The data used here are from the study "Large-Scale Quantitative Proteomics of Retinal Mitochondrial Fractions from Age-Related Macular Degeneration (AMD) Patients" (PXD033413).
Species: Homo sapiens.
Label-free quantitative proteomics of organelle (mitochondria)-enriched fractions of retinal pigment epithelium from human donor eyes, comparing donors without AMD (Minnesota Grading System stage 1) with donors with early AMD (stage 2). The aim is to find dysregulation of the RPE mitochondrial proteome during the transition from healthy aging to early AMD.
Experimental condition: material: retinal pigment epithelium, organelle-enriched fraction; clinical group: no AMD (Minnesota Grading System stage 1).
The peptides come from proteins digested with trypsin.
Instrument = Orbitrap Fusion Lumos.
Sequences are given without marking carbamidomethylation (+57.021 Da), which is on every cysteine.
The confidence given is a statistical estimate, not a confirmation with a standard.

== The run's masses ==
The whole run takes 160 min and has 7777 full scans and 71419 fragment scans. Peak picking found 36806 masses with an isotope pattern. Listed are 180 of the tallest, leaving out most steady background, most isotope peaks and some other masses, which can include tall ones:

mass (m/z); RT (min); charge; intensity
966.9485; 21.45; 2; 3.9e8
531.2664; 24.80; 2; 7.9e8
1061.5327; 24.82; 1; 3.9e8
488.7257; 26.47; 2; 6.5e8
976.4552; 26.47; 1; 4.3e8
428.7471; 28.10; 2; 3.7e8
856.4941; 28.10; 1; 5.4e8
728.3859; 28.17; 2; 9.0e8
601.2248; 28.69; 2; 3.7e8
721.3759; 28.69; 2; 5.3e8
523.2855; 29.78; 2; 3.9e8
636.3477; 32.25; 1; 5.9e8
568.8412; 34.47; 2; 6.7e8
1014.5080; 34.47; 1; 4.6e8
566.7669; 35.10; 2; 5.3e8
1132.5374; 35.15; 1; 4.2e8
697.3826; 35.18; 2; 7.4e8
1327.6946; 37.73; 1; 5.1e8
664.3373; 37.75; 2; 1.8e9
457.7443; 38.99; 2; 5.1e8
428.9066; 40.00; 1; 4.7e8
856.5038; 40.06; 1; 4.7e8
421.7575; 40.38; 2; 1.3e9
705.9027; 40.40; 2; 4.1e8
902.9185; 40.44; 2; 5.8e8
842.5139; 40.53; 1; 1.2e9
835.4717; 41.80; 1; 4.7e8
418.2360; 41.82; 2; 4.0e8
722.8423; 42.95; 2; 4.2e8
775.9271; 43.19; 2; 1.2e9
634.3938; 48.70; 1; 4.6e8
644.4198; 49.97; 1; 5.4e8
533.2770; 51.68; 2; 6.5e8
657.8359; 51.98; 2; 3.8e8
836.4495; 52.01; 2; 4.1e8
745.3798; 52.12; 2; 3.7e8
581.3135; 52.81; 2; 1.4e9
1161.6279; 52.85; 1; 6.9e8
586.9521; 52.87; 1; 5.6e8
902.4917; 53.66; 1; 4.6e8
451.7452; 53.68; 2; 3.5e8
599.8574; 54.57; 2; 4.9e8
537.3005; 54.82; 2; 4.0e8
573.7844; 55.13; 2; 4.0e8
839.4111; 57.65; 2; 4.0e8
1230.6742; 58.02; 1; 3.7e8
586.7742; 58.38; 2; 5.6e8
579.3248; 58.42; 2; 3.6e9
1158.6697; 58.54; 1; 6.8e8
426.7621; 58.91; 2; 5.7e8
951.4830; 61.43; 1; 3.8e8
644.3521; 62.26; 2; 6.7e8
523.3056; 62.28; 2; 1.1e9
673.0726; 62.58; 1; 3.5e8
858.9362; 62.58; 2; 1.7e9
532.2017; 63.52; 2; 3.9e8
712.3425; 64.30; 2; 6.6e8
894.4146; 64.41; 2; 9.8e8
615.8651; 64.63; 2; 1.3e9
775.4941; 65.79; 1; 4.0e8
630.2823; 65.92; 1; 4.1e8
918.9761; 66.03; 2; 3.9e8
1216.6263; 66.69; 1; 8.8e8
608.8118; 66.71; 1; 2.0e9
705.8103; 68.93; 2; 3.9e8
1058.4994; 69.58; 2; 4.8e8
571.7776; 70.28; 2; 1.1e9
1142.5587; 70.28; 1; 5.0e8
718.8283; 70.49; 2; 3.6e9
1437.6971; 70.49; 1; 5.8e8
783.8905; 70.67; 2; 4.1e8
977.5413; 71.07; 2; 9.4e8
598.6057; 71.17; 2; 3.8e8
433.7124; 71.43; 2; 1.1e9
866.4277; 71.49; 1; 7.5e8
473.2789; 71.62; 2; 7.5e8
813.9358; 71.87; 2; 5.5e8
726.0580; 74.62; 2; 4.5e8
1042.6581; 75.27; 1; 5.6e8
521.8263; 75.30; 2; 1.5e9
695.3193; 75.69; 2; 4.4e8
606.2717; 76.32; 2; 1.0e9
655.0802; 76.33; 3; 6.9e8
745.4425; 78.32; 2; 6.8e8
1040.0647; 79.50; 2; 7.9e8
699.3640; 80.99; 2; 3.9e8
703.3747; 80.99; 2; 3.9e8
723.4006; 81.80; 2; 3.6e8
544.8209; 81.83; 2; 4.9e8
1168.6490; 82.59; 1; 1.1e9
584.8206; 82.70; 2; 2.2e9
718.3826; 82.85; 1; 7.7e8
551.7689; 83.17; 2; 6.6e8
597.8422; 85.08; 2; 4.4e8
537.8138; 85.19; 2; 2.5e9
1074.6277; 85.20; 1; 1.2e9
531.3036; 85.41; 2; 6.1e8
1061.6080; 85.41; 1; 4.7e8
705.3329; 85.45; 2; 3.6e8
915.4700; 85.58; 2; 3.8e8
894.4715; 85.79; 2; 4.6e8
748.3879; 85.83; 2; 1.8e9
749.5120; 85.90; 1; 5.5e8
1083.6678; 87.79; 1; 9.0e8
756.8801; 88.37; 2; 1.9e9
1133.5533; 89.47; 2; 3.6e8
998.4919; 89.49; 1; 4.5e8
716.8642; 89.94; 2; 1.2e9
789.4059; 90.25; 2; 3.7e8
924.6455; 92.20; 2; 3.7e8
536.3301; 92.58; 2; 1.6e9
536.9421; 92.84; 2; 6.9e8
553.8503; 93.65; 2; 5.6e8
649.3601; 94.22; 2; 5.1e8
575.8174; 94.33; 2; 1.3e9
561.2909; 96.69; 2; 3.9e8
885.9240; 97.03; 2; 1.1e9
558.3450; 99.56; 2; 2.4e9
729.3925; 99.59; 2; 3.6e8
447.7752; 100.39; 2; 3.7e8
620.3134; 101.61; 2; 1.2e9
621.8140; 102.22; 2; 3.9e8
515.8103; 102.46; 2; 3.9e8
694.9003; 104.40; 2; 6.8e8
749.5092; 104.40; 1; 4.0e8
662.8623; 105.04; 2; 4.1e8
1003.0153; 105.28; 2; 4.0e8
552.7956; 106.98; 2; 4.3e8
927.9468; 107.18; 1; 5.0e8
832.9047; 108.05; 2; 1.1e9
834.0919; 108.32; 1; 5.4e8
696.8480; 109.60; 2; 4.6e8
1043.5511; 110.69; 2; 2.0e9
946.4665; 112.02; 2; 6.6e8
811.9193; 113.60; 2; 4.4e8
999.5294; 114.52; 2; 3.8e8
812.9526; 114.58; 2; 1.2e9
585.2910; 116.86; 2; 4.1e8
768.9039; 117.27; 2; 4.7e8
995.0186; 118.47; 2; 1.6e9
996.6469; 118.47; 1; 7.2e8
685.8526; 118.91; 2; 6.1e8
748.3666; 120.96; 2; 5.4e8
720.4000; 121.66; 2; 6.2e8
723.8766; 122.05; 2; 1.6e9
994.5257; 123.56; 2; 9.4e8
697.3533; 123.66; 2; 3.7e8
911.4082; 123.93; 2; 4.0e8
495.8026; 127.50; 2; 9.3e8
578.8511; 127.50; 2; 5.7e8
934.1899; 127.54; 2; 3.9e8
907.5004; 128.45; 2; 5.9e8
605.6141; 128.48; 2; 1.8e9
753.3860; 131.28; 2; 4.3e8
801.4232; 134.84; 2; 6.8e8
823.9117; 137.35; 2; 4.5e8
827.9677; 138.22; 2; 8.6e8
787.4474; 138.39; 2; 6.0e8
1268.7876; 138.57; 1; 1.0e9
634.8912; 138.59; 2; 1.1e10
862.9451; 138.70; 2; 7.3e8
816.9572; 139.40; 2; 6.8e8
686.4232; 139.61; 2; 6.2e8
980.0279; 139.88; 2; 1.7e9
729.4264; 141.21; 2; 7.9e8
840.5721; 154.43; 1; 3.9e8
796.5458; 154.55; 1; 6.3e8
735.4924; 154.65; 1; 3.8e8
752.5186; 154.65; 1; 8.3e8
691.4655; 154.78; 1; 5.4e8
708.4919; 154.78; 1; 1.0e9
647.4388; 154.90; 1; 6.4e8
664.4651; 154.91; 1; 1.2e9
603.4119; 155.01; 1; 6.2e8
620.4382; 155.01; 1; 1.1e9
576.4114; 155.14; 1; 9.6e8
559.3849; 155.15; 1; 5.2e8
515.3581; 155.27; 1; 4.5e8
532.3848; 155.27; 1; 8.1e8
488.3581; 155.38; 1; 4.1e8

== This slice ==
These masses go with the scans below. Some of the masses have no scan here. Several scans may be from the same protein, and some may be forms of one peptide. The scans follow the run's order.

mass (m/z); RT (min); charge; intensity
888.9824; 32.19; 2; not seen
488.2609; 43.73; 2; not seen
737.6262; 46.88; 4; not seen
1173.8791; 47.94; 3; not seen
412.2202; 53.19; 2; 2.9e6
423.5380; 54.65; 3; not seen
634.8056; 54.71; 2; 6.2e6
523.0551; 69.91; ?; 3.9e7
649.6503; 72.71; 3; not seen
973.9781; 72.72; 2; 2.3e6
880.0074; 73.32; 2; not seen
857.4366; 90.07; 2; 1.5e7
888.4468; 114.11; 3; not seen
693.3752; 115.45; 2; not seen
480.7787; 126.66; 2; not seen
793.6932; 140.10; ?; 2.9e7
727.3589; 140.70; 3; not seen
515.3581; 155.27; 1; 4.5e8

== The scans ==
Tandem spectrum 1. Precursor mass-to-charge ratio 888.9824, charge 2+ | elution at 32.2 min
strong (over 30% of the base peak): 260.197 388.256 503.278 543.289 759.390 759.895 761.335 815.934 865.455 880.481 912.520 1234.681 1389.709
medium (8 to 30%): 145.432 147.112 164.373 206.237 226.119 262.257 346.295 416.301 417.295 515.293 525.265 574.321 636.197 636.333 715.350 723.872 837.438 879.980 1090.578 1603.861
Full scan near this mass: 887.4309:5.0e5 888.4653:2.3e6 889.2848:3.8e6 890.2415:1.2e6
Best match: no peptide assigned

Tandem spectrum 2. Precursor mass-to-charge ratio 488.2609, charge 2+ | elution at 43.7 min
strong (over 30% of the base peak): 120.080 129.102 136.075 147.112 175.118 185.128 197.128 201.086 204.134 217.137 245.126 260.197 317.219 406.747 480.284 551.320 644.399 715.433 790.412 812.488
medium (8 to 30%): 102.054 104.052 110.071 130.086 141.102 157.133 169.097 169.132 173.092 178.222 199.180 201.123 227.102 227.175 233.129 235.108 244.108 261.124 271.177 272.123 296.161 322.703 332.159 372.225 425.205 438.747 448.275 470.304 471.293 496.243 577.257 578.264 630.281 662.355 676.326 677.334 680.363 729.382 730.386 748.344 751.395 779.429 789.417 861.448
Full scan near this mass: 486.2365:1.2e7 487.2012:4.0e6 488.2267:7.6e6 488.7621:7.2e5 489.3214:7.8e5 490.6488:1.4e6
Best match: (-18.01)-EIAEAYLGK 75%
Annotation: 102.05 imm E; 129.10 y1-H2O; 130.09 y1-NH3; 136.08 imm Y; 147.11 y1; 197.13 a2; 204.13 y2; 272.12 internal AEA; 296.16 b3; 317.22 y3; 425.21 b4; 480.28 y4; 496.24 b5; 551.32 y5; 662.36 y6-H2O; 680.36 y6; 751.40 y7

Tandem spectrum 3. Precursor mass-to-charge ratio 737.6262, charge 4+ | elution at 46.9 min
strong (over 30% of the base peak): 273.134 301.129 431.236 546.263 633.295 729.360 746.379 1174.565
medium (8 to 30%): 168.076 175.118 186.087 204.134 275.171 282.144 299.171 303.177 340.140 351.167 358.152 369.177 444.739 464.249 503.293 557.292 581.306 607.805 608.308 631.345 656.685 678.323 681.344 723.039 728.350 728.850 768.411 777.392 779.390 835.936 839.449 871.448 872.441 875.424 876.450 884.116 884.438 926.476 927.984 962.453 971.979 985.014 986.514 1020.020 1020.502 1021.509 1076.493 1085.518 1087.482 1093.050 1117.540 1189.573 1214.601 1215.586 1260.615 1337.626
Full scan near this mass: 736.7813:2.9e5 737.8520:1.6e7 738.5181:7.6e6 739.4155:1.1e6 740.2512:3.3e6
Best match: no peptide assigned

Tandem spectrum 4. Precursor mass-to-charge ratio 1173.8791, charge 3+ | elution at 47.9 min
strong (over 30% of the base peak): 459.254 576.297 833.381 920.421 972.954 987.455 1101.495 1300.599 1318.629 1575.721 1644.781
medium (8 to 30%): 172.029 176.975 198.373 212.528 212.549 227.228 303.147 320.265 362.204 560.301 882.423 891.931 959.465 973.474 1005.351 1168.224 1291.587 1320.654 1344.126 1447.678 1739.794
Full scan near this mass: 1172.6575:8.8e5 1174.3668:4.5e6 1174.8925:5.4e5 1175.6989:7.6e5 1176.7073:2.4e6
Best match: YRPENTPEPVSTSVSHYGAEPTTVSPCPSSSAK 90%
Annotation: 303.15 b2-NH3; 576.30 y6; 833.38 y8; 882.42 b16-H2O(2+); 920.42 y9; 972.95 b17(2+); 987.46 b8; 1101.50 b20(2+); 1168.22 precursor-NH3(3+); 1291.59 b24-H2O(2+); 1300.60 b24(2+); 1318.63 y13; 1344.13 b25(2+); 1447.68 y14; 1575.72 y16; 1644.78 b15

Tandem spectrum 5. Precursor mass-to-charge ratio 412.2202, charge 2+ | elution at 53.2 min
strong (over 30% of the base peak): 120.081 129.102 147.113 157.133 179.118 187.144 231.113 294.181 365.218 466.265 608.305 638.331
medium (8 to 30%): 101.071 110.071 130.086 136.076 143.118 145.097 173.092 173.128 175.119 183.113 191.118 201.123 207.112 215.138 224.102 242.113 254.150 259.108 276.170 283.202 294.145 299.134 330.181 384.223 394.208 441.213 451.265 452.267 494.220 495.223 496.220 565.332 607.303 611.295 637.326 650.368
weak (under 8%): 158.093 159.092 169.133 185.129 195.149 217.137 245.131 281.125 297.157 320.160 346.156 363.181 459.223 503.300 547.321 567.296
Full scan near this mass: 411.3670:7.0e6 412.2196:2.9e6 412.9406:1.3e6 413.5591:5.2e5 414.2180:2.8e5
Best match: (-18.01)-EFVTAFK 75%
Annotation: 120.08 imm F; 129.10 y1-H2O; 130.09 y1-NH3; 147.11 y1; 231.11 a2; 259.11 b2; 276.17 y2-H2O; 294.18 y2; 320.16 internal TAF; 330.18 a3; 365.22 y3; 441.21 b4-H2O; 459.22 b4; 466.27 y4; 547.32 y5-H2O; 565.33 y5

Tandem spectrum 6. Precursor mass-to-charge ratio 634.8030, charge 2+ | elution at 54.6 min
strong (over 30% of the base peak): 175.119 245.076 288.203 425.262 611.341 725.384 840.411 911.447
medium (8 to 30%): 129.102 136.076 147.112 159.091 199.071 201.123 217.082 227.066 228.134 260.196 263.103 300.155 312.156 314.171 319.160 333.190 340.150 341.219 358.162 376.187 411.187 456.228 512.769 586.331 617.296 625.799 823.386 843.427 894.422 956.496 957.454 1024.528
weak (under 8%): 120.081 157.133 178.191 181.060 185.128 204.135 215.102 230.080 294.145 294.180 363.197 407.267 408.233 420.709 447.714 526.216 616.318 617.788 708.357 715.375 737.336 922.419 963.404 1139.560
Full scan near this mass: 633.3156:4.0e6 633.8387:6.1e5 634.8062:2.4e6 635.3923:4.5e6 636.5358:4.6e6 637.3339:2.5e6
Best match: EDLADNWHIR 99%
Annotation: 157.13 internal LA-CO; 159.09 imm W; 175.12 y1; 185.13 internal LA; 217.08 a2; 227.07 b2-H2O; 245.08 b2; 288.20 y2; 300.16 internal DLA; 340.15 b3-H2O; 358.16 b3; 363.20 y5(2+); 408.23 y3-NH3; 411.19 b4-H2O; 420.71 y6(2+); 425.26 y3; 447.71 y7-NH3(2+); 456.23 y7(2+); 512.77 y8(2+); 526.22 b5-H2O; 611.34 y4; 625.80 precursor-H2O(2+); 708.36 y5-NH3; 725.38 y5; 823.39 y6-NH3; 840.41 y6; 894.42 y7-NH3; 911.45 y7; 963.40 b8-H2O; 1024.53 y8; 1139.56 y9
Looks chimeric with: VDVIQEPGLSGR [z=2] - 215.10 b2; 314.17 b3; 586.33 y6; 715.38 y7; 843.43 y8

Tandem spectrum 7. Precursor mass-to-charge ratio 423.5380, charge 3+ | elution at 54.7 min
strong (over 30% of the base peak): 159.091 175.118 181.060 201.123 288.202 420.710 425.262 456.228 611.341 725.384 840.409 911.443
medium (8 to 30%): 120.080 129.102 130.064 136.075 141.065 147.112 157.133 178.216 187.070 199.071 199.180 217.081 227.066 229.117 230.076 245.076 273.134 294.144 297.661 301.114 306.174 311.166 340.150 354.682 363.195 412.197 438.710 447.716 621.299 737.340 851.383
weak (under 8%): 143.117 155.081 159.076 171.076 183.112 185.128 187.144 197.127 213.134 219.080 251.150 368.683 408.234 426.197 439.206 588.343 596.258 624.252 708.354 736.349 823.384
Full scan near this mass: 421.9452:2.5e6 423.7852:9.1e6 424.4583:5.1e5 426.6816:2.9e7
Same neutral mass as scan 6, at another charge and at about the same time. The peaks in common include that scan's y3, y4, y5, y5(2+), y6, y6(2+), y7 and y7(2+).
Best match: EDLADNWHIR 99%
Annotation: 157.13 internal LA-CO; 159.08 internal AD-CO; 159.09 imm W; 175.12 y1; 185.13 internal LA; 187.07 internal AD; 201.12 internal DL-CO; 213.13 y3(2+); 217.08 a2; 227.07 b2-H2O; 229.12 internal DL; 230.08 internal DN; 245.08 b2; 251.15 internal HI; 288.20 y2; 297.66 y4-NH3(2+); 301.11 internal ADN; 306.17 y4(2+); 340.15 b3-H2O; 354.68 y5-NH3(2+); 363.20 y5(2+); 408.23 y3-NH3; 412.20 y6-NH3(2+); 420.71 y6(2+); 425.26 y3; 447.72 y7-NH3(2+); 456.23 y7(2+); 611.34 y4; 708.35 y5-NH3; 725.38 y5; 823.38 y6-NH3; 840.41 y6; 911.44 y7

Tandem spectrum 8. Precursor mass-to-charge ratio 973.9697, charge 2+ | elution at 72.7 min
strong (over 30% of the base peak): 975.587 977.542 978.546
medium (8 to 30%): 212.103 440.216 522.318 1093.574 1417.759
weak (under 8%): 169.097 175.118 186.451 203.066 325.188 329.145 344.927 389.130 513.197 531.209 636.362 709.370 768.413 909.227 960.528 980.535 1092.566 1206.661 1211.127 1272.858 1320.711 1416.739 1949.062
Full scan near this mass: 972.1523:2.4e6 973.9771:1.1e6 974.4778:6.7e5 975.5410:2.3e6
Best match: AAADSDPNLDPLMNPHIR 90%
Annotation: 175.12 y1; 325.19 internal PNL; 329.15 b4; 389.13 internal ADSD; 440.22 internal DPNL; 513.20 b6-H2O; 522.32 y4; 531.21 b6; 636.36 y5; 977.54 y8; 978.55 y8 isotope; 1092.57 y9; 1416.74 y12

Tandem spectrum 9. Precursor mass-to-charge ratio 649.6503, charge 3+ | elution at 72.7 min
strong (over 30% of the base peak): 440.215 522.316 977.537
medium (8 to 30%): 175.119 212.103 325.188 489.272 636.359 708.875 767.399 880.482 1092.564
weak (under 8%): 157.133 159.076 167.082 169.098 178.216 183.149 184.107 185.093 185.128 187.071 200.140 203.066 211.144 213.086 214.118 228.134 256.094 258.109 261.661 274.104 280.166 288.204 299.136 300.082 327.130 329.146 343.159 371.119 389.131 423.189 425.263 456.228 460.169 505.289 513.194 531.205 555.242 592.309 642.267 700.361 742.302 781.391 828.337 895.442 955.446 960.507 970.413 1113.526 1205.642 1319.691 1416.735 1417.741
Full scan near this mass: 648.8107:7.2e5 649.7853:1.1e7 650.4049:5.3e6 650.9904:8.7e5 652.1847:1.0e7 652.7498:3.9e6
The same neutral mass as scan 8, at another charge and at about the same time. Recurring here: scan 8's b4, b6, y1, y4, y5, y8, y9 and y12.
Best match: AAADSDPNLDPLMNPHIR 99%
Annotation: 159.08 internal AD-CO; 175.12 y1; 183.15 internal PL-CO; 184.11 internal PN-CO; 185.09 internal DP-CO; 187.07 internal AD; 200.14 internal NL-CO; 203.07 internal DS; 211.14 internal PL; 212.10 internal PN; 213.09 internal DP; 214.12 b3; 228.13 internal NL; 256.09 internal ADS-H2O; 258.11 internal AAD; 261.66 y4(2+); 274.10 internal ADS; 288.20 y2; 325.19 internal PNL; 327.13 internal DPN; 329.15 b4; 343.16 internal NLD; 389.13 internal ADSD; 425.26 y3; 440.22 internal DPNL; 456.23 internal PLMN; 489.27 y8(2+); 505.29 y4-NH3; 513.19 b6-H2O; 522.32 y4; 531.21 b6; 636.36 y5; 700.36 y12-NH3(2+); 708.88 y12(2+); 742.30 b8; 767.40 y6; 880.48 y7; 960.51 y8-NH3; 970.41 b10; 977.54 y8; 1092.56 y9; 1205.64 y10; 1319.69 y11; 1416.74 y12; 1417.74 y12 isotope

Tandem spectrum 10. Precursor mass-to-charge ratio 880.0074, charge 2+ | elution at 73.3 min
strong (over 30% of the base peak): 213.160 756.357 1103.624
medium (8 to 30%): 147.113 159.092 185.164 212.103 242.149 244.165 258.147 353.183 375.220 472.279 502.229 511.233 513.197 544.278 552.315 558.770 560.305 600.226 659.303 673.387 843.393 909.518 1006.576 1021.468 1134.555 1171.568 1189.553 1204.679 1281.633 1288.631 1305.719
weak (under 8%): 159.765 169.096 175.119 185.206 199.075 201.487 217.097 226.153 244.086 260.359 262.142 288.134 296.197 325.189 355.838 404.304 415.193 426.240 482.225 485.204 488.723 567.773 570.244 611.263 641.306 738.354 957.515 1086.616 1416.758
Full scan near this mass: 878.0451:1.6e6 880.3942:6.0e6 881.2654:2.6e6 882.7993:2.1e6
Best match: VLLQTTPPHVIGQLDK 99%
Annotation: 147.11 y1; 185.16 a2; 213.16 b2; 262.14 y2; 375.22 y3; 552.32 y10(2+); 560.31 y5; 673.39 y6; 909.52 y8; 1006.58 y9; 1086.62 b10; 1103.62 y10; 1204.68 y11; 1305.72 y12; 1416.76 y13-NH3

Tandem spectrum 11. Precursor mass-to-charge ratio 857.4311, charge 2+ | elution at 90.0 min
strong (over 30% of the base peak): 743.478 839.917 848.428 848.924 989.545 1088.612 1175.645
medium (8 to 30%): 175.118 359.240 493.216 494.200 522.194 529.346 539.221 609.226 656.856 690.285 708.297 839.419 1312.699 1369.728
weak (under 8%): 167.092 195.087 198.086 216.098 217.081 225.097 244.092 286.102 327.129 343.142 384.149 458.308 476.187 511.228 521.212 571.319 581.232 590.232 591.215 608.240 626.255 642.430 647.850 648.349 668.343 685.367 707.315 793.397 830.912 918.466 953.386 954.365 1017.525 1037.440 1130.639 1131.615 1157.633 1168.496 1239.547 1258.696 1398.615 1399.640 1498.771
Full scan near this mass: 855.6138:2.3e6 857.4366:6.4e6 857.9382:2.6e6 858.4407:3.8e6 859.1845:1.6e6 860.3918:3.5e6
Best match: QSEGHSVMDTLAVALR 99%
Annotation: 167.09 internal GH-CO; 175.12 y1; 195.09 internal GH; 198.09 b2-H2O; 216.10 b2; 217.08 internal SE; 225.10 internal HS; 327.13 b3-H2O; 359.24 y3; 384.15 b4-H2O; 458.31 y4; 511.23 a5; 521.21 b5-H2O; 522.19 b5-NH3; 529.35 y5; 539.22 b5; 608.24 b6-H2O; 609.23 b6-NH3; 626.26 b6; 642.43 y6; 647.85 y12-H2O(2+); 648.35 y12-NH3(2+); 656.86 y12(2+); 685.37 y13(2+); 707.32 b7-H2O; 708.30 b7-NH3; 743.48 y7; 793.40 y15(2+); 848.43 precursor-H2O(2+); 848.92 precursor-NH3(2+); 953.39 b9-H2O; 954.37 b9-NH3; 989.55 y9; 1088.61 y10; 1157.63 y11-H2O; 1168.50 b11-NH3; 1175.65 y11; 1312.70 y12; 1369.73 y13; 1498.77 y14

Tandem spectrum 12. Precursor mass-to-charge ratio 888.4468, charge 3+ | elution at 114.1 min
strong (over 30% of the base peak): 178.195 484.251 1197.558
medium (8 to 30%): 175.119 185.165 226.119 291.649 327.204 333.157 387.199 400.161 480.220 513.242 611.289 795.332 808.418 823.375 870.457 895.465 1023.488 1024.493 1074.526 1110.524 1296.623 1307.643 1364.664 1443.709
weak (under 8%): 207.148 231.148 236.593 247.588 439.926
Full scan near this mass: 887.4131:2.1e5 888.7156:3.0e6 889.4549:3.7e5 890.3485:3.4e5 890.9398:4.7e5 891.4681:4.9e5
Best match: VINATEELIAGSTGPWESPQVPPDR 90%
Annotation: 175.12 y1; 185.17 a2; 226.12 internal PQ; 327.20 b3; 387.20 y3; 484.25 y4; 870.46 b8; 895.47 y8; 1074.53 y20-NH3(2+); 1307.64 y11; 1364.66 y12
Looks chimeric with: GFQFVSSSLPDICYR [z=2] - 333.16 b3; 823.38 y6; 1023.49 y8; 1110.52 y9; 1197.56 y10; 1296.62 y11

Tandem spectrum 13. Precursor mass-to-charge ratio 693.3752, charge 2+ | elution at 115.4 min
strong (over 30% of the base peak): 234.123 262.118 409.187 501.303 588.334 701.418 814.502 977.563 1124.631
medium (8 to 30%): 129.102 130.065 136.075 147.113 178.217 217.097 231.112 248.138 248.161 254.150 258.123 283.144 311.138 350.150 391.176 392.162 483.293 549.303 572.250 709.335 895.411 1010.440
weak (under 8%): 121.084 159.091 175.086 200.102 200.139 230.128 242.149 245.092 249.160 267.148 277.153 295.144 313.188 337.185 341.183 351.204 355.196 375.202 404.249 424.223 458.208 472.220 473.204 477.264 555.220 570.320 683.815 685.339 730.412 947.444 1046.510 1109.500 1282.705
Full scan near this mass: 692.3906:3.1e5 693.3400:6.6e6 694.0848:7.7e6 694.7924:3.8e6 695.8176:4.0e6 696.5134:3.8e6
Best match: NFFYIISPGVTK 99%
Annotation: 129.10 y1-H2O; 136.08 imm Y; 147.11 y1; 234.12 a2; 245.09 b2-NH3; 248.16 y2; 249.16 internal YI-CO; 254.15 internal PGV; 262.12 b2; 267.15 internal FF-CO; 277.15 internal YI; 283.14 internal FY-CO; 295.14 internal FF; 311.14 internal FY; 341.18 internal SPGV; 355.20 internal ISPG; 391.18 b3-H2O; 392.16 b3-NH3; 404.25 y4; 409.19 b3; 424.22 internal FYI; 458.21 internal FFY; 483.29 y5-H2O; 501.30 y5; 555.22 b4-NH3; 570.32 y6-H2O; 572.25 b4; 588.33 y6; 685.34 b5; 701.42 y7; 814.50 y8; 977.56 y9; 1124.63 y10

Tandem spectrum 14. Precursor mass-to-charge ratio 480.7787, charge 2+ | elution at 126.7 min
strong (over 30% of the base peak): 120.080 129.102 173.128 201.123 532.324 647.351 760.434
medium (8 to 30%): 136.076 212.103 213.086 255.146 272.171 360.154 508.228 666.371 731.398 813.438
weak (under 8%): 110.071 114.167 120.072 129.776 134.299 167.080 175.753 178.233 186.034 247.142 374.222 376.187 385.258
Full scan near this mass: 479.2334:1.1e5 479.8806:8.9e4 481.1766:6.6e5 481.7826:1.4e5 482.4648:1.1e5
Best match: SLLDFLPR 99%
Annotation: 120.08 imm F; 173.13 a2; 201.12 b2; 255.15 y2-NH3; 272.17 y2; 376.19 internal LDF; 385.26 y3; 532.32 y4; 647.35 y5; 760.43 y6

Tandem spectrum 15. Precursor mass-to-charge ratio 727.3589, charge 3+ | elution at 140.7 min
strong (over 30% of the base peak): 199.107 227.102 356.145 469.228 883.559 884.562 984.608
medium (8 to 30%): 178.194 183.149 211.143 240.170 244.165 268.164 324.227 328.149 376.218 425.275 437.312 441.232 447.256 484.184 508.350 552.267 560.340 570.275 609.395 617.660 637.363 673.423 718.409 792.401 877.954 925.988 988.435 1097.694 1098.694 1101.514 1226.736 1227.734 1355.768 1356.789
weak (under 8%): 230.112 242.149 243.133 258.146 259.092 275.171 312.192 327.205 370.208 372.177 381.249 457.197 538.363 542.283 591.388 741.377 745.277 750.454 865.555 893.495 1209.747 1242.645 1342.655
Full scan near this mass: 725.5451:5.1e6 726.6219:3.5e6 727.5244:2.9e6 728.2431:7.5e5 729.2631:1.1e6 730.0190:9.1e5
Best match: (-17.03)-QMSPGIIQQLLSCSCHLPK 90%
Annotation: 244.17 y2; 484.18 b5; 617.66 y16(3+); 792.40 y13(2+); 925.99 y16(2+); 988.44 y8; 1101.51 y9; 1342.66 y11

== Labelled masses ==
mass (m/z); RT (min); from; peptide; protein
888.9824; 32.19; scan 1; no label; -
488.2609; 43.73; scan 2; (-18.01)-EIAEAYLGK (uncertain); HSPA8, if the peptide is right
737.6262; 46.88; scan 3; no label; -
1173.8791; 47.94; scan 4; YRPENTPEPVSTSVSHYGAEPTTVSPCPSSSAK; YES1
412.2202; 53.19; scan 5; (-18.01)-EFVTAFK (uncertain); PDIA4, if the peptide is right
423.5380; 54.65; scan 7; EDLADNWHIR; ALG1
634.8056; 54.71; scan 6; EDLADNWHIR; ALG1
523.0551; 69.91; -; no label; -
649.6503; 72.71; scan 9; AAADSDPNLDPLMNPHIR; ZFPL1
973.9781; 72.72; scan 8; AAADSDPNLDPLMNPHIR; ZFPL1
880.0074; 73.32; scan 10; VLLQTTPPHVIGQLDK; SLC30A6
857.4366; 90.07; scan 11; QSEGHSVMDTLAVALR; MYRIP
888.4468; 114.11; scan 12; VINATEELIAGSTGPWESPQVPPDR; MYRIP
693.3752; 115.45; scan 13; NFFYIISPGVTK; GALNT1
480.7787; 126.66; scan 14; SLLDFLPR; SEC24C
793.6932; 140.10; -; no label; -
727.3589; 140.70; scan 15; (-17.03)-QMSPGIIQQLLSCSCHLPK; SLC39A12
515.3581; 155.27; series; likely an ethoxylated polymer, one of a series with steps of C2H4O; -

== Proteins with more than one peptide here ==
- Scans 11 and 12: 2 peptides of Rab effector MyRIP (MYRIP, Q8NFW9). These scans cover residues 181-196 and 652-676 of its 859 residues.